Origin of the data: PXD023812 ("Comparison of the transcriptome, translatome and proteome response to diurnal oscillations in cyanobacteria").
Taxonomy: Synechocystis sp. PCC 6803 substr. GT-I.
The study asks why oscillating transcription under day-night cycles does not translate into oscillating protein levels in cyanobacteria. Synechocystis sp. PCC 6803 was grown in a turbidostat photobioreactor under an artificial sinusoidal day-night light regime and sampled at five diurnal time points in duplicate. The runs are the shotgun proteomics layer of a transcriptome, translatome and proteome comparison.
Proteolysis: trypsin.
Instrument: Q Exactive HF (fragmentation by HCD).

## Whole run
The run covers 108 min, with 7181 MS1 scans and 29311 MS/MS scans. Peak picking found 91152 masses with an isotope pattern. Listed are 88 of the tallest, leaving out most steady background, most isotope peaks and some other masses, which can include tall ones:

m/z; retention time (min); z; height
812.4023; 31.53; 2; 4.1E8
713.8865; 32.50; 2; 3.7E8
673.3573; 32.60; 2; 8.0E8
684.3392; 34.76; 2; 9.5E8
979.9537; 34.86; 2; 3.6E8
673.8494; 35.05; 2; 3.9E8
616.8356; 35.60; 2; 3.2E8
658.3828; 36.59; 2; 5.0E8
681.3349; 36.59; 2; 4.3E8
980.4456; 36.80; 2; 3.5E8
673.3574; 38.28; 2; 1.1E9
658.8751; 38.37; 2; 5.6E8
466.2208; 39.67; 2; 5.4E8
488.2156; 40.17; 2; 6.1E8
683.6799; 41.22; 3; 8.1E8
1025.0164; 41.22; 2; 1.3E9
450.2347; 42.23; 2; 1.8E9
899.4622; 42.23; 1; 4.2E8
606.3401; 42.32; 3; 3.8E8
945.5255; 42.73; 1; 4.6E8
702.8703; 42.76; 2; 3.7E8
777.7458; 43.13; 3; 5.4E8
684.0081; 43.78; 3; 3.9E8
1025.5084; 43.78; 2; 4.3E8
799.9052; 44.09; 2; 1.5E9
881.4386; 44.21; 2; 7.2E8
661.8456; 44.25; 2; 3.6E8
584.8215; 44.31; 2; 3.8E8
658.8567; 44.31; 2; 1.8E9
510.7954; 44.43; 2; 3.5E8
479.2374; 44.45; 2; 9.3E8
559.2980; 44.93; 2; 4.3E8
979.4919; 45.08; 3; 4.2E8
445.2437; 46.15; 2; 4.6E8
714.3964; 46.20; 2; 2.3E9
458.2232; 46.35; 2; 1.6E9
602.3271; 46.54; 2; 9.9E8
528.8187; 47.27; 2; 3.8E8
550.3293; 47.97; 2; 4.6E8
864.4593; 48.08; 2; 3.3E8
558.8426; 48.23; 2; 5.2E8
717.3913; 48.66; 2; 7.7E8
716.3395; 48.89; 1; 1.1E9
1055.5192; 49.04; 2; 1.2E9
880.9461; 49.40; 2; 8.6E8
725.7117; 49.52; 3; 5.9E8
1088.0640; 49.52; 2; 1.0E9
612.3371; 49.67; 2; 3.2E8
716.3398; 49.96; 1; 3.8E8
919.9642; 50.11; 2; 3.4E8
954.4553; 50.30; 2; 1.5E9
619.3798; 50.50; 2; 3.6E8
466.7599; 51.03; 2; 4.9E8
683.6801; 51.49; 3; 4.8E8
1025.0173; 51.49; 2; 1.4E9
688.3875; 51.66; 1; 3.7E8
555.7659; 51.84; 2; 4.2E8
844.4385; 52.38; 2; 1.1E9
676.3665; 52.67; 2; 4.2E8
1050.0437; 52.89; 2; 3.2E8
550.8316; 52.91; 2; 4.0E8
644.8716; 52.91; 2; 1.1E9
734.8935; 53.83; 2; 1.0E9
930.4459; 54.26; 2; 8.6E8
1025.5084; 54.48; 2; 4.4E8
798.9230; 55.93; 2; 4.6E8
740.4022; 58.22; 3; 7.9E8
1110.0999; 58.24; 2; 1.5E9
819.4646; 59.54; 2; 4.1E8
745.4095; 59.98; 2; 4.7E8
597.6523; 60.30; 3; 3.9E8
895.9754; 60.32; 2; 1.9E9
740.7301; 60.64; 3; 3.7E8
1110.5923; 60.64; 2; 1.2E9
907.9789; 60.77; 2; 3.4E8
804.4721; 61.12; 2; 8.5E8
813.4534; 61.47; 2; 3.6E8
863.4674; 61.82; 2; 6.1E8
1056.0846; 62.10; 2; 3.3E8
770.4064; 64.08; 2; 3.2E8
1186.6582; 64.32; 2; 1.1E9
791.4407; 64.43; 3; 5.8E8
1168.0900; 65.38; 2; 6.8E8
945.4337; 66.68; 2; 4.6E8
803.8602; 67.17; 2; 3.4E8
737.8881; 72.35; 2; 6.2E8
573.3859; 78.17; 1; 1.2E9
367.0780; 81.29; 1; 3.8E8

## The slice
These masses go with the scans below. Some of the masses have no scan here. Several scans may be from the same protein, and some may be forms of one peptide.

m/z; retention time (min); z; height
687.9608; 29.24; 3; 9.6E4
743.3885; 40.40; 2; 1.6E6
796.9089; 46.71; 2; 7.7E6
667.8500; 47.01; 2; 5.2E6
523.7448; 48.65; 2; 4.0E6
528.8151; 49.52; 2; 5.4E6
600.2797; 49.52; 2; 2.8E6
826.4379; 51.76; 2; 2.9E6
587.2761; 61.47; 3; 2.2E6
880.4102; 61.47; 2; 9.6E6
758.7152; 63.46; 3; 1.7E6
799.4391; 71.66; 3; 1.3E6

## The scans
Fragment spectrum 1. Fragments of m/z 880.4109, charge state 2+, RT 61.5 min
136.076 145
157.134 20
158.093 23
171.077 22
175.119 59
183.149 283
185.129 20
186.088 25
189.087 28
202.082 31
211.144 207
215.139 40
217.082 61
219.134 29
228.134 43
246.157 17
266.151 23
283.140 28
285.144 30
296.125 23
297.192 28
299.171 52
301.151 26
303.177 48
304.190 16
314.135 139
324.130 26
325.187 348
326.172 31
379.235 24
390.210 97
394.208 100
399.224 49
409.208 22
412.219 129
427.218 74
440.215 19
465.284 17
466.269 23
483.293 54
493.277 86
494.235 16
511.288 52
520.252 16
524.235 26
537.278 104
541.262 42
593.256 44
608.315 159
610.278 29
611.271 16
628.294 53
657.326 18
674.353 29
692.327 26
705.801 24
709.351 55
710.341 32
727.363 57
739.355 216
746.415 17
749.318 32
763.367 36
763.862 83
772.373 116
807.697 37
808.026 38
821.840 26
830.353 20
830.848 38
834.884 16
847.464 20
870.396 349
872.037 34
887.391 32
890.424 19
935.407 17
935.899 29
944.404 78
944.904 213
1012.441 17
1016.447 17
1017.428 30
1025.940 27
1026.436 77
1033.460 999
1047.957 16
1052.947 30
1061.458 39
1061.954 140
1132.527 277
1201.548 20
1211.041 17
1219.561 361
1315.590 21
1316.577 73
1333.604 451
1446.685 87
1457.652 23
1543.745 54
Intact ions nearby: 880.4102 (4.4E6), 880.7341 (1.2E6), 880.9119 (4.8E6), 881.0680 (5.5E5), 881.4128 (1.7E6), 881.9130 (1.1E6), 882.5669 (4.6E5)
Explained peaks: 175.12 -> y1, 246.16 -> y2, 303.18 -> y3, 390.21 -> y4, 537.28 -> y5, 608.32 -> y6, 739.36 -> y7, 870.40 -> y8, 1033.46 -> y9, 1132.53 -> y10, 1219.56 -> y11, 610.28 -> y11^2+, 1333.60 -> y12, 1446.69 -> y13, 1543.75 -> y14, 772.37 -> y14^2+, 217.08 -> b2, 314.14 -> b3, 427.22 -> b4, 541.26 -> b5, 628.29 -> b6, 727.36 -> b7, 890.42 -> b8, 1457.65 -> b13, 158.09 -> y1-NH3, 520.25 -> y5-NH3, 1201.55 -> y11-H2O, 1315.59 -> y12-H2O, 1316.58 -> y12-NH3, 763.37 -> y14-H2O^2+, 763.86 -> y14-NH3^2+, 296.13 -> b3-H2O, 409.21 -> b4-H2O, 524.24 -> b5-NH3, 611.27 -> b6-NH3, 709.35 -> b7-H2O, 710.34 -> b7-NH3, 189.09 -> a2, 399.22 -> a4, 183.15 -> int(PL-CO), 202.08 -> int(NS), 211.14 -> int(PL), 228.13 -> int(LN), 283.14 -> int(NSV-H2O), 301.15 -> int(NSV), 325.19 -> int(PLN), 326.17 -> int(DPL), 412.22 -> int(PLNS), 440.22 -> int(DPLN), 511.29 -> int(PLNSV), 674.35 -> int(PLNSVY), 136.08 -> Y immonium
Best candidate: TDPLNSVYMMAFSGAR (confident)

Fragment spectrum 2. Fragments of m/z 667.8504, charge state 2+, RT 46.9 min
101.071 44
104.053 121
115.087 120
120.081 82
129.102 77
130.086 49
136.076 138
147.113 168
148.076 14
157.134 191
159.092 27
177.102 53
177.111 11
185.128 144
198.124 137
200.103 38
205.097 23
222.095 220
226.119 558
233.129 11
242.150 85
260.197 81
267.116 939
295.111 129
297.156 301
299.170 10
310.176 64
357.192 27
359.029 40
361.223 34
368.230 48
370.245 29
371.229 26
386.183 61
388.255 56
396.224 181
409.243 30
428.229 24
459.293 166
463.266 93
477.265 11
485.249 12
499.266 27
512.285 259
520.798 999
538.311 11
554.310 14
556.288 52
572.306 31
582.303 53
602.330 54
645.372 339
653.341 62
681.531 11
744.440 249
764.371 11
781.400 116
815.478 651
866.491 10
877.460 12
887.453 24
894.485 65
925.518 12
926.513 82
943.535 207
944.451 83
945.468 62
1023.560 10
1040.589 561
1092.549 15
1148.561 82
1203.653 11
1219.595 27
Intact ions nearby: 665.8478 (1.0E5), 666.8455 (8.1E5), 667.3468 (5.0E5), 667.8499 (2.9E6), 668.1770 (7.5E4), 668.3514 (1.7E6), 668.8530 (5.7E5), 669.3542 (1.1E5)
Explained peaks: 147.11 -> y1, 260.20 -> y2, 388.26 -> y3, 459.29 -> y4, 645.37 -> y5, 744.44 -> y6, 815.48 -> y7, 943.54 -> y8, 1040.59 -> y9, 520.80 -> y9^2+, 1203.65 -> y10, 602.33 -> y10^2+, 295.11 -> b2, 129.10 -> y1-H2O, 130.09 -> y1-NH3, 370.25 -> y3-H2O, 371.23 -> y3-NH3, 926.51 -> y8-NH3, 1023.56 -> y9-NH3, 512.29 -> y9-NH3^2+, 267.12 -> a2, 198.12 -> int(PQ-CO), 200.10 -> int(QA), 226.12 -> int(PQ), 242.15 -> int(QI), 297.16 -> int(PQA), 299.17 -> int(QAV), 357.19 -> int(AVW), 386.18 -> int(WAQ), 396.22 -> int(PQAV), 428.23 -> int(AVWA), 485.25 -> int(QAVW), 499.27 -> int(WAQI), 582.30 -> int(PQAVW), 653.34 -> int(PQAVWA), 101.07 -> Q immonium, 104.05 -> M immonium, 136.08 -> Y immonium, 159.09 -> W immonium
Best candidate: MYPQAVWAQIK (confident)

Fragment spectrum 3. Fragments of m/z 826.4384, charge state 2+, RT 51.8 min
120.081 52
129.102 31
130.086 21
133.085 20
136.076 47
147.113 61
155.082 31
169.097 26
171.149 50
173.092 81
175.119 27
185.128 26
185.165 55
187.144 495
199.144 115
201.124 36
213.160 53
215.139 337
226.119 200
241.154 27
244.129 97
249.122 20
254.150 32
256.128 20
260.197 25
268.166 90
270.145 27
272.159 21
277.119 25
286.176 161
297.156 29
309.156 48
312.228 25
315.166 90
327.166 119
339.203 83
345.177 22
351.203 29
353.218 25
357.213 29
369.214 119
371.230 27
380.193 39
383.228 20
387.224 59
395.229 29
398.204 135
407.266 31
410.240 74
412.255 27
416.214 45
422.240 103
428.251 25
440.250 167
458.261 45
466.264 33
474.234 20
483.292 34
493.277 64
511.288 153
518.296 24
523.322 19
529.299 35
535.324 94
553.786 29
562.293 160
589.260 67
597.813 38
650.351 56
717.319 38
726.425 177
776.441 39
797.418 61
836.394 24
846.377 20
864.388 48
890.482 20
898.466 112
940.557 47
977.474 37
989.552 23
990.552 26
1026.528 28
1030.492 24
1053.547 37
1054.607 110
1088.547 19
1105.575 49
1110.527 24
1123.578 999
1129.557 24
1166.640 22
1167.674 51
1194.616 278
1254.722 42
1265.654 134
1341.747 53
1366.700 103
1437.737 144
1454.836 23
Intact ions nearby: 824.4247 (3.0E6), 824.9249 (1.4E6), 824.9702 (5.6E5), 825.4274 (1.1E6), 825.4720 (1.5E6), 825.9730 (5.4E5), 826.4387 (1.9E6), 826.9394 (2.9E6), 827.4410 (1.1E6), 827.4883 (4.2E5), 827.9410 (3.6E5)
Explained peaks: 147.11 -> y1, 260.20 -> y2, 407.27 -> y3, 535.32 -> y4, 650.35 -> y5, 797.42 -> y6, 898.47 -> y7, 1026.53 -> y8, 1123.58 -> y9, 562.29 -> y9^2+, 1194.62 -> y10, 597.81 -> y10^2+, 1265.65 -> y11, 1366.70 -> y12, 1437.74 -> y13, 215.14 -> b2, 286.18 -> b3, 387.22 -> b4, 458.26 -> b5, 529.30 -> b6, 129.10 -> y1-H2O, 130.09 -> y1-NH3, 518.30 -> y4-NH3, 1105.58 -> y9-H2O, 268.17 -> b3-H2O, 369.21 -> b4-H2O, 440.25 -> b5-H2O, 511.29 -> b6-H2O, 187.14 -> a2, 155.08 -> int(AT-H2O), 169.10 -> int(AP), 173.09 -> int(AT), 185.13 -> int(IA), 226.12 -> int(PQ), 244.13 -> int(ATA), 249.12 -> int(TF), 297.16 -> int(APQ), 309.16 -> int(PQT-H2O), 315.17 -> int(ATAA), 327.17 -> int(PQT), 357.21 -> int(IATA), 398.20 -> int(APQT), 474.23 -> int(PQTF), 589.26 -> int(PQTFD), 717.32 -> int(PQTFDQ), 120.08 -> F immonium
Best candidate: TIATAAPQTFDQFLK (confident)
Probable co-eluting peptide: VVLSSLNLTPQNIVR (2+), giving 175.12 -> y1, 199.14 -> b2, 312.23 -> b3, 726.43 -> y6, 940.56 -> y8, 1054.61 -> y9, 1254.72 -> y11, 1341.75 -> y12, 1454.84 -> y13

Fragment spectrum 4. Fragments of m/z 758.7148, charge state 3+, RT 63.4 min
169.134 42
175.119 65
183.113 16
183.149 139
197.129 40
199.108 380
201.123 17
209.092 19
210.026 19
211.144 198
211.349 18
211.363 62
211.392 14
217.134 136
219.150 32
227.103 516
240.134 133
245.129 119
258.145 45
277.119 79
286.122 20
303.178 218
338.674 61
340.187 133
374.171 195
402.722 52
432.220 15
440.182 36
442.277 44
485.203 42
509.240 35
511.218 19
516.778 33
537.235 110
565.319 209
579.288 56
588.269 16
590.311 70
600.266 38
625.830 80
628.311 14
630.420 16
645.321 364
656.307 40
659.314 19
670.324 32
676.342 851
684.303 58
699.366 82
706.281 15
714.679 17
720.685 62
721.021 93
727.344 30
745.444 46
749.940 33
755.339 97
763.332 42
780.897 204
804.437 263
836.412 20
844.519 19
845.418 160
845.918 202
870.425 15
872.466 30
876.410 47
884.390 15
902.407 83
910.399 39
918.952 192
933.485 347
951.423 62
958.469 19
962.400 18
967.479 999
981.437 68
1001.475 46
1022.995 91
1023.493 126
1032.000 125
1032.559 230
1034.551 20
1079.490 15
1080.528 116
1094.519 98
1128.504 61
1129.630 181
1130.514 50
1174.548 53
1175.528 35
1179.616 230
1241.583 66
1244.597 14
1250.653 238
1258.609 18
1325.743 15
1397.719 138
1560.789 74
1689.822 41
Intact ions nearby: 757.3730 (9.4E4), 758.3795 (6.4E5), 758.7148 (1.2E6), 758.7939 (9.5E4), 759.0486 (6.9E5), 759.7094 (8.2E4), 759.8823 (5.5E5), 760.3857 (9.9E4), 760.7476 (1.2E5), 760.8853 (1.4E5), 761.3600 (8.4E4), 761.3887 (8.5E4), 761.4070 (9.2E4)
Explained peaks: 175.12 -> y1, 303.18 -> y2, 432.22 -> y3, 579.29 -> y4, 676.34 -> y5, 338.67 -> y5^2+, 804.44 -> y6, 402.72 -> y6^2+, 933.49 -> y7, 516.78 -> y8^2+, 1179.62 -> y9, 590.31 -> y9^2+, 1250.65 -> y10, 625.83 -> y10^2+, 1397.72 -> y11, 699.37 -> y11^2+, 1560.79 -> y12, 780.90 -> y12^2+, 1689.82 -> y13, 845.42 -> y13^2+, 918.95 -> y14^2+, 967.48 -> y15^2+, 645.32 -> y15^3+, 1032.00 -> y16^2+, 1080.53 -> y17^2+, 720.69 -> y17^3+, 211.14 -> b2, 340.19 -> b3, 876.41 -> b7, 1094.52 -> b9, 1241.58 -> b10, 659.31 -> y5-NH3, 836.41 -> y13-H2O^2+, 958.47 -> y15-H2O^2+, 1023.00 -> y16-H2O^2+, 183.15 -> a2, 199.11 -> int(PE-CO), 209.09 -> int(PE-H2O), 217.13 -> int(PF-CO), 227.10 -> int(PE), 240.13 -> int(EK-H2O), 245.13 -> int(PF), 258.15 -> int(EK), 277.12 -> int(FE), 374.17 -> int(EPF), 440.18 -> int(FEY), 511.22 -> int(EYFA), 537.24 -> int(PFEY), 600.27 -> int(PEPFE), 684.30 -> int(PFEYF), 755.34 -> int(PFEYFA), 763.33 -> int(PEPFEY), 721.02 -> y17^3+ iso1, 845.92 -> y13^2+ iso1, 1023.49 -> y16-H2O^2+ iso1
Best candidate: IPEPFEYFAFVEKPFEQR selected as M+1 (confident)

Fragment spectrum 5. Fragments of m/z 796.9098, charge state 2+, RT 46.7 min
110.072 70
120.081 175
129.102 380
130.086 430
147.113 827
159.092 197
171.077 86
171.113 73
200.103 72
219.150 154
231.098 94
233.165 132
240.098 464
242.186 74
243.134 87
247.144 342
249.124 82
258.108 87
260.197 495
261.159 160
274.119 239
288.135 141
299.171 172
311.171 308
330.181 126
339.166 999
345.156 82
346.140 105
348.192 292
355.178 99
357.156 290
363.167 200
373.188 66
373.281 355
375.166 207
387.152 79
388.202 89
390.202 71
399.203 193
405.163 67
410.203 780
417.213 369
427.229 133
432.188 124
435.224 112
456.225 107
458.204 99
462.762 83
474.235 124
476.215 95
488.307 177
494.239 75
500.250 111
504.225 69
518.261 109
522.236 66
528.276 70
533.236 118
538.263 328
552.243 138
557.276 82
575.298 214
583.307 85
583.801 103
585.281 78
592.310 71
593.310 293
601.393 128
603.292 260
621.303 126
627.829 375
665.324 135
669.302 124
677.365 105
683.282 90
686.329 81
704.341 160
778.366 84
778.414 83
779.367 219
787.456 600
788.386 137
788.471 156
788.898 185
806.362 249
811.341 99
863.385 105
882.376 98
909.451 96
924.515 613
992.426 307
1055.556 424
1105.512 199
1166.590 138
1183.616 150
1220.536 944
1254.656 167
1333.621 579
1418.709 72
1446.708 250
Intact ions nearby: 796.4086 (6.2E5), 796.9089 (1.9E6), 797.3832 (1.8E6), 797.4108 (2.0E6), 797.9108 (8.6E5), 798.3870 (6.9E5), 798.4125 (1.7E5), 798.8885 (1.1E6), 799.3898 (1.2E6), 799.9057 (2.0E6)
Explained peaks: 147.11 -> y1, 260.20 -> y2, 373.28 -> y3, 488.31 -> y4, 601.39 -> y5, 787.46 -> y7, 924.52 -> y8, 462.76 -> y8^2+, 1055.56 -> y9, 528.28 -> y9^2+, 1183.62 -> y10, 592.31 -> y10^2+, 1254.66 -> y11, 627.83 -> y11^2+, 677.37 -> y12^2+, 240.10 -> b2, 339.17 -> b3, 410.20 -> b4, 538.26 -> b5, 669.30 -> b6, 806.36 -> b7, 863.39 -> b8, 992.43 -> b9, 1105.51 -> b10, 1220.54 -> b11, 1333.62 -> b12, 1446.71 -> b13, 129.10 -> y1-H2O, 130.09 -> y1-NH3, 242.19 -> y2-H2O, 1166.59 -> y10-NH3, 583.31 -> y10-H2O^2+, 583.80 -> y10-NH3^2+, 311.17 -> a3, 778.37 -> a7, 1418.71 -> a13, 171.11 -> int(VA), 200.10 -> int(AQ), 243.13 -> int(EI), 299.17 -> int(QVA), 427.23 -> int(QVAQ), 110.07 -> H immonium
Best candidate: (pyro)-QQVAQMHGEIDLLK (confident)

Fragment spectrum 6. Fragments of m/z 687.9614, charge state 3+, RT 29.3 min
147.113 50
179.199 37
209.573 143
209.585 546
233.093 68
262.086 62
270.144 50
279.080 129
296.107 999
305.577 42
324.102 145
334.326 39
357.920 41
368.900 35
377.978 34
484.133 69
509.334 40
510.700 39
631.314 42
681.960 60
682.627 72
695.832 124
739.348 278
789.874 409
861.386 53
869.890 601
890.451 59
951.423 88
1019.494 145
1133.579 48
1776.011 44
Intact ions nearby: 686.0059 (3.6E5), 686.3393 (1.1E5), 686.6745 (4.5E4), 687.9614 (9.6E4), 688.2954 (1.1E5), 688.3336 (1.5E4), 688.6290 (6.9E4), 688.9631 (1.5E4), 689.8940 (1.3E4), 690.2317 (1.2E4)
Explained peaks: 147.11 -> y1, 890.45 -> y7, 1019.49 -> y8, 631.31 -> y10^2+, 695.83 -> y11^2+, 739.35 -> y12^2+, 789.87 -> y13^2+, 869.89 -> y14^2+, 951.42 -> y15^2+, 324.10 -> b2, 484.13 -> b3, 296.11 -> a2, 681.96 -> precursor-H2O^3+, 262.09 -> int(C(cam)T)
Best candidate: C(cam)YC(cam)TSEELEQMREAQK (confident)

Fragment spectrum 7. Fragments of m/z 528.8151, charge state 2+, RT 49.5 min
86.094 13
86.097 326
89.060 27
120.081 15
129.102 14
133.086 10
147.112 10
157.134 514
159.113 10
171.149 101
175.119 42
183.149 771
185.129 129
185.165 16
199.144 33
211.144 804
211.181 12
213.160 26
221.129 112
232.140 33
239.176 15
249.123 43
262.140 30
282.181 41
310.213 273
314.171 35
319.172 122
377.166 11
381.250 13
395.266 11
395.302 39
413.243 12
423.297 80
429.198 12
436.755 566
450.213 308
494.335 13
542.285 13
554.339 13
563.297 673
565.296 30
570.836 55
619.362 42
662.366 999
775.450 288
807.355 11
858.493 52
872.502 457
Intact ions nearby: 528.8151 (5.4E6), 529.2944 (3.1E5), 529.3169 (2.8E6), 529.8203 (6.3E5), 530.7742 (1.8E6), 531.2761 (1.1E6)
Explained peaks: 175.12 -> y1, 232.14 -> y2, 319.17 -> y3, 450.21 -> y4, 563.30 -> y5, 662.37 -> y6, 775.45 -> y7, 872.50 -> y8, 436.76 -> y8^2+, 185.13 -> b2, 282.18 -> b3, 395.27 -> b4, 494.34 -> b5, 157.13 -> a2, 183.15 -> int(IP-CO), 185.17 -> int(LV-CO), 211.14 -> int(IP), 213.16 -> int(LV), 310.21 -> int(PLV), 423.30 -> int(IPLV), 554.34 -> int(PLVLM), 86.10 -> L/I immonium
Best candidate: AIPLVLMSGR (confident)

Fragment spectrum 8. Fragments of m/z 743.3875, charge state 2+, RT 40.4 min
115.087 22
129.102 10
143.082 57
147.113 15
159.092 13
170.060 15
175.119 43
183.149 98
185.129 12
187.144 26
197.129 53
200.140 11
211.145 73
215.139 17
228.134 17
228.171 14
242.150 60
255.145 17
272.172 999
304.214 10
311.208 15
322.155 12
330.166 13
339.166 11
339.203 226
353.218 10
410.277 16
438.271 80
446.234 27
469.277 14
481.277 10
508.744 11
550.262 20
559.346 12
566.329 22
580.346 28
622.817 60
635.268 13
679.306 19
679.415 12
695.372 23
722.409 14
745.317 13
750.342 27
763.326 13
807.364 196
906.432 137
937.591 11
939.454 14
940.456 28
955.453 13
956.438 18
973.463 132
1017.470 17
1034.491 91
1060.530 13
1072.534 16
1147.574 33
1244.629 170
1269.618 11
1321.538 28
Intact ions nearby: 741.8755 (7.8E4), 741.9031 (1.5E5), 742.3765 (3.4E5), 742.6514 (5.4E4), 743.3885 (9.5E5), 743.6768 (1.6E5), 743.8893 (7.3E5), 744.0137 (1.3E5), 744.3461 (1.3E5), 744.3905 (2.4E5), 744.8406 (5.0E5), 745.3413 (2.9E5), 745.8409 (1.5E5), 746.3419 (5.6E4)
Explained peaks: 175.12 -> y1, 272.17 -> y2, 550.26 -> y4, 679.31 -> y5, 750.34 -> y6, 807.36 -> y7, 906.43 -> y8, 1034.49 -> y9, 1147.57 -> y10, 1244.63 -> y11, 622.82 -> y11^2+, 143.08 -> b2, 242.15 -> b3, 339.20 -> b4, 580.35 -> b6, 679.42 -> b7, 255.15 -> y2-NH3, 1017.47 -> y9-NH3, 508.74 -> y9-H2O^2+, 115.09 -> a2, 311.21 -> a4, 183.15 -> int(PL-CO), 197.13 -> int(VP), 200.14 -> int(QV-CO), 211.15 -> int(PL), 228.13 -> int(QV), 438.27 -> int(VPLQ), 566.33 -> int(PLQVGA)
Best candidate: AAVPLQVGAEYDPR (confident)

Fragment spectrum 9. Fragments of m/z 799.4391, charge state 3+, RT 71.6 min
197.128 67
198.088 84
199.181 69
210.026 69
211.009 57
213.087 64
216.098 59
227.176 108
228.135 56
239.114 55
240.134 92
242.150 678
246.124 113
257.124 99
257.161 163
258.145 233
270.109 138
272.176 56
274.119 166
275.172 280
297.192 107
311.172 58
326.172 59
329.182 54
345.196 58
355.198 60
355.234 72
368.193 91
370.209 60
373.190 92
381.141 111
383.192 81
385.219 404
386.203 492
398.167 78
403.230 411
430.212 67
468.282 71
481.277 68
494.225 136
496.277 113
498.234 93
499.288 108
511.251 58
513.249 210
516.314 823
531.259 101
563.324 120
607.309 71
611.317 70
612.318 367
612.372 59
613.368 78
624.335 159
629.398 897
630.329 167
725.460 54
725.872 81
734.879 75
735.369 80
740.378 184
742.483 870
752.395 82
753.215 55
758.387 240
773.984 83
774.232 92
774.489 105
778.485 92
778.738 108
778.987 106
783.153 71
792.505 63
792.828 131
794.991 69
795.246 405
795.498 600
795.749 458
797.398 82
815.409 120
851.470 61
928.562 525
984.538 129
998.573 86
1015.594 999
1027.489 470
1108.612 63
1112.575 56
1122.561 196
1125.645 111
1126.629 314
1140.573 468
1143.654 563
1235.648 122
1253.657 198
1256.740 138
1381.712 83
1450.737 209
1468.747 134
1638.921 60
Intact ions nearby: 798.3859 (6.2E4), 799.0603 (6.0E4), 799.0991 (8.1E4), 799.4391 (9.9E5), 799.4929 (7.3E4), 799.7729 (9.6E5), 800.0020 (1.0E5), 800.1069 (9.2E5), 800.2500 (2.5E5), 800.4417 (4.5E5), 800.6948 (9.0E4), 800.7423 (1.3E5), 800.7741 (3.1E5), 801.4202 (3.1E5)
Explained peaks: 275.17 -> y2, 403.23 -> y3, 516.31 -> y4, 629.40 -> y5, 742.48 -> y6, 928.56 -> y7, 1015.59 -> y8, 1143.65 -> y9, 1256.74 -> y10, 1638.92 -> y14, 242.15 -> b3, 373.19 -> b4, 430.21 -> b5, 531.26 -> b6, 630.33 -> b7, 758.39 -> b8, 815.41 -> b9, 1027.49 -> b11, 1140.57 -> b12, 1253.66 -> b13, 1381.71 -> b14, 1468.75 -> b15, 257.16 -> y2-H2O, 258.15 -> y2-NH3, 385.22 -> y3-H2O, 386.20 -> y3-NH3, 499.29 -> y4-NH3, 612.37 -> y5-NH3, 725.46 -> y6-NH3, 998.57 -> y8-NH3, 1125.65 -> y9-H2O, 1126.63 -> y9-NH3, 563.32 -> y9-H2O^2+, 513.25 -> b6-H2O, 612.32 -> b7-H2O, 740.38 -> b8-H2O, 797.40 -> b9-H2O, 1122.56 -> b12-H2O, 1235.65 -> b13-H2O, 1450.74 -> b15-H2O, 345.20 -> a4, 1112.58 -> a12, 198.09 -> int(QS-H2O), 199.18 -> int(LL-CO), 213.09 -> int(PD), 216.10 -> int(QS), 227.18 -> int(LL), 228.14 -> int(VQ), 246.12 -> int(SW-CO), 257.12 -> int(QQ), 270.11 -> int(GPD), 274.12 -> int(SW), 311.17 -> int(TVQ-H2O), 326.17 -> int(PDL), 329.18 -> int(TVQ), 355.23 -> int(LLQ), 370.21 -> int(LQQ), 383.19 -> int(GPDL), 398.17 -> int(QGPD)
Best candidate: AGLMGTVQGPDLLQSWLLLQQK (confident)

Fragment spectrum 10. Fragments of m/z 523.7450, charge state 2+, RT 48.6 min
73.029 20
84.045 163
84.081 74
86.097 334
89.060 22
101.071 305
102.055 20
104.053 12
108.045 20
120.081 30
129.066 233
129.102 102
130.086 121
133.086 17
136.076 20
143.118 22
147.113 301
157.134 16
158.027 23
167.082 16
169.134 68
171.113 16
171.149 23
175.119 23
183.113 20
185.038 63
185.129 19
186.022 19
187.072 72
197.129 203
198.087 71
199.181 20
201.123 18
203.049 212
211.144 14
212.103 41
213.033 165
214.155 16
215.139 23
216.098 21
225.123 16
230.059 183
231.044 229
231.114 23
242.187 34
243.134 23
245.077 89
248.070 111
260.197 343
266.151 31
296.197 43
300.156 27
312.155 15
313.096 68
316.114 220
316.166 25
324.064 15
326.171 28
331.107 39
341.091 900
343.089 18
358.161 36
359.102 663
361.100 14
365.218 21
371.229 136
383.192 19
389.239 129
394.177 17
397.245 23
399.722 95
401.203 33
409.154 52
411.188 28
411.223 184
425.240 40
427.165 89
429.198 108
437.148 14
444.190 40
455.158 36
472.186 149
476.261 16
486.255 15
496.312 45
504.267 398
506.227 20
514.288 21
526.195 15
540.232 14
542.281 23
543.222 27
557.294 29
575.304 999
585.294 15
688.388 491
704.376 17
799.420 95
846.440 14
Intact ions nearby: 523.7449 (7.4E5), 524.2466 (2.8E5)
Explained peaks: 147.11 -> y1, 260.20 -> y2, 389.24 -> y3, 504.27 -> y4, 575.30 -> y5, 688.39 -> y6, 231.04 -> b2, 359.10 -> b3, 472.19 -> b4, 543.22 -> b5, 129.10 -> y1-H2O, 130.09 -> y1-NH3, 242.19 -> y2-H2O, 371.23 -> y3-H2O, 486.26 -> y4-H2O, 557.29 -> y5-H2O, 799.42 -> y7-NH3, 399.72 -> y7-H2O^2+, 213.03 -> b2-H2O, 341.09 -> b3-H2O, 455.16 -> b4-NH3, 526.20 -> b5-NH3, 203.05 -> a2, 331.11 -> a3, 444.19 -> a4, 157.13 -> int(LA-CO), 185.13 -> int(LA), 187.07 -> int(AD), 198.09 -> int(SQ-H2O), 215.14 -> int(EL-CO), 216.10 -> int(SQ), 225.12 -> int(EL-H2O), 243.13 -> int(EL), 245.08 -> int(DE), 300.16 -> int(LAD), 316.11 -> int(ADE), 358.16 -> int(DEL), 429.20 -> int(LADE), 84.05 -> E-H2O immonium, 84.08 -> K-NH3 immonium, 86.10 -> L/I immonium, 101.07 -> Q immonium, 102.06 -> E immonium
Best candidate: C(pyrocam)SQLADELK (likely)

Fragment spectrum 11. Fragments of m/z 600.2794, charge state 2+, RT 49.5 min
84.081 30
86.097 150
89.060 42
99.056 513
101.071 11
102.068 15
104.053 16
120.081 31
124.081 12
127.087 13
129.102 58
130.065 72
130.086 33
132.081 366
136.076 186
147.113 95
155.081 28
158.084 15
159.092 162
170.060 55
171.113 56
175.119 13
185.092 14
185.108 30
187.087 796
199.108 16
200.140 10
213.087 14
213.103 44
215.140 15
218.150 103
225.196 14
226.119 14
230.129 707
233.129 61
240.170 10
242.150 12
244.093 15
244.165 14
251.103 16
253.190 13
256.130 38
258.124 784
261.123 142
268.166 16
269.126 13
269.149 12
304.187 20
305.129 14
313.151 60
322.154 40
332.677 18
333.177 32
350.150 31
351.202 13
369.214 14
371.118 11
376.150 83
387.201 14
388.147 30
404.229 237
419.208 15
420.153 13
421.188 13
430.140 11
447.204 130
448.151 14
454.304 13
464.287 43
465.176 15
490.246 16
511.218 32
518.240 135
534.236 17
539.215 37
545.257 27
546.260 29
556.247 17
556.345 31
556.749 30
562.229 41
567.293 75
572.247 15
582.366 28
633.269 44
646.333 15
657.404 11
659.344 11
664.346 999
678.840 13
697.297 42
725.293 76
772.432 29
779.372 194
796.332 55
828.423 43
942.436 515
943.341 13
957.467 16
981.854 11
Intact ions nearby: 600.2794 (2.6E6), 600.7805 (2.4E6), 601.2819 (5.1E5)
Explained peaks: 147.11 -> y1, 218.15 -> y2, 404.23 -> y3, 567.29 -> y4, 664.35 -> y5, 332.68 -> y5^2+, 779.37 -> y6, 942.44 -> y7, 258.12 -> b2, 421.19 -> b3, 633.27 -> b5, 796.33 -> b6, 129.10 -> y1-H2O, 130.09 -> y1-NH3, 200.14 -> y2-H2O, 387.20 -> y3-NH3, 556.25 -> y8-NH3^2+, 230.13 -> a2, 185.09 -> int(DP-CO), 213.09 -> int(DP), 233.13 -> int(PY-CO), 261.12 -> int(PY), 322.15 -> int(WY-CO), 350.15 -> int(WY), 376.15 -> int(YDP), 447.20 -> int(PYW), 465.18 -> int(WYD), 518.24 -> int(PYWA), 539.22 -> int(YDPY), 562.23 -> int(WYDP), 84.08 -> K-NH3 immonium, 136.08 -> Y immonium, 159.09 -> W immonium
Best candidate: AWYDPYWAK (confident)

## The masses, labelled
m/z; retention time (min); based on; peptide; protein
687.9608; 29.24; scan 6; C(cam)YC(cam)TSEELEQMREAQK; gltX
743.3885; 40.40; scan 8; AAVPLQVGAEYDPR; uvrB
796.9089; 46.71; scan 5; (pyro)-QQVAQMHGEIDLLK; CheY subfamily (P73243)
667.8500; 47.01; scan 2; MYPQAVWAQIK; Sll0735 protein (P74630)
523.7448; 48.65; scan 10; C(pyrocam)SQLADELK (uncertain); rpoC2, if the peptide is right
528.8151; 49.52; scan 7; AIPLVLMSGR; CheY subfamily (P73243)
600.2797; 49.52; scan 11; AWYDPYWAK; Sll0735 protein (P74630)
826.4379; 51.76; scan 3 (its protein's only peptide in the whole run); TIATAAPQTFDQFLK; Slr1378 protein (P73158) (rests on one peptide)
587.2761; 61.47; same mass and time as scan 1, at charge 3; TDPLNSVYMMAFSGAR; rpoC2
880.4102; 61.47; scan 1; TDPLNSVYMMAFSGAR; rpoC2
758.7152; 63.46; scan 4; IPEPFEYFAFVEKPFEQR selected as M+1; CheY subfamily (P73243)
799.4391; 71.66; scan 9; AGLMGTVQGPDLLQSWLLLQQK; gltX

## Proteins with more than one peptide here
- Scans 2 and 11: 2 peptides of Sll0735 protein (sll0735, P74630). These scans cover residues 158-168 and 309-317 of its 529 residues.
- Scans 4, 5 and 7: 3 peptides of CheY subfamily (slr2024, P73243). These scans cover residues 77-86, 94-111 and 152-165 of its 180 residues.
- Scans 6 and 9: 2 peptides of Glutamate--tRNA ligase (gltX, Q55778). These scans cover residues 98-113 and 448-469 of its 483 residues.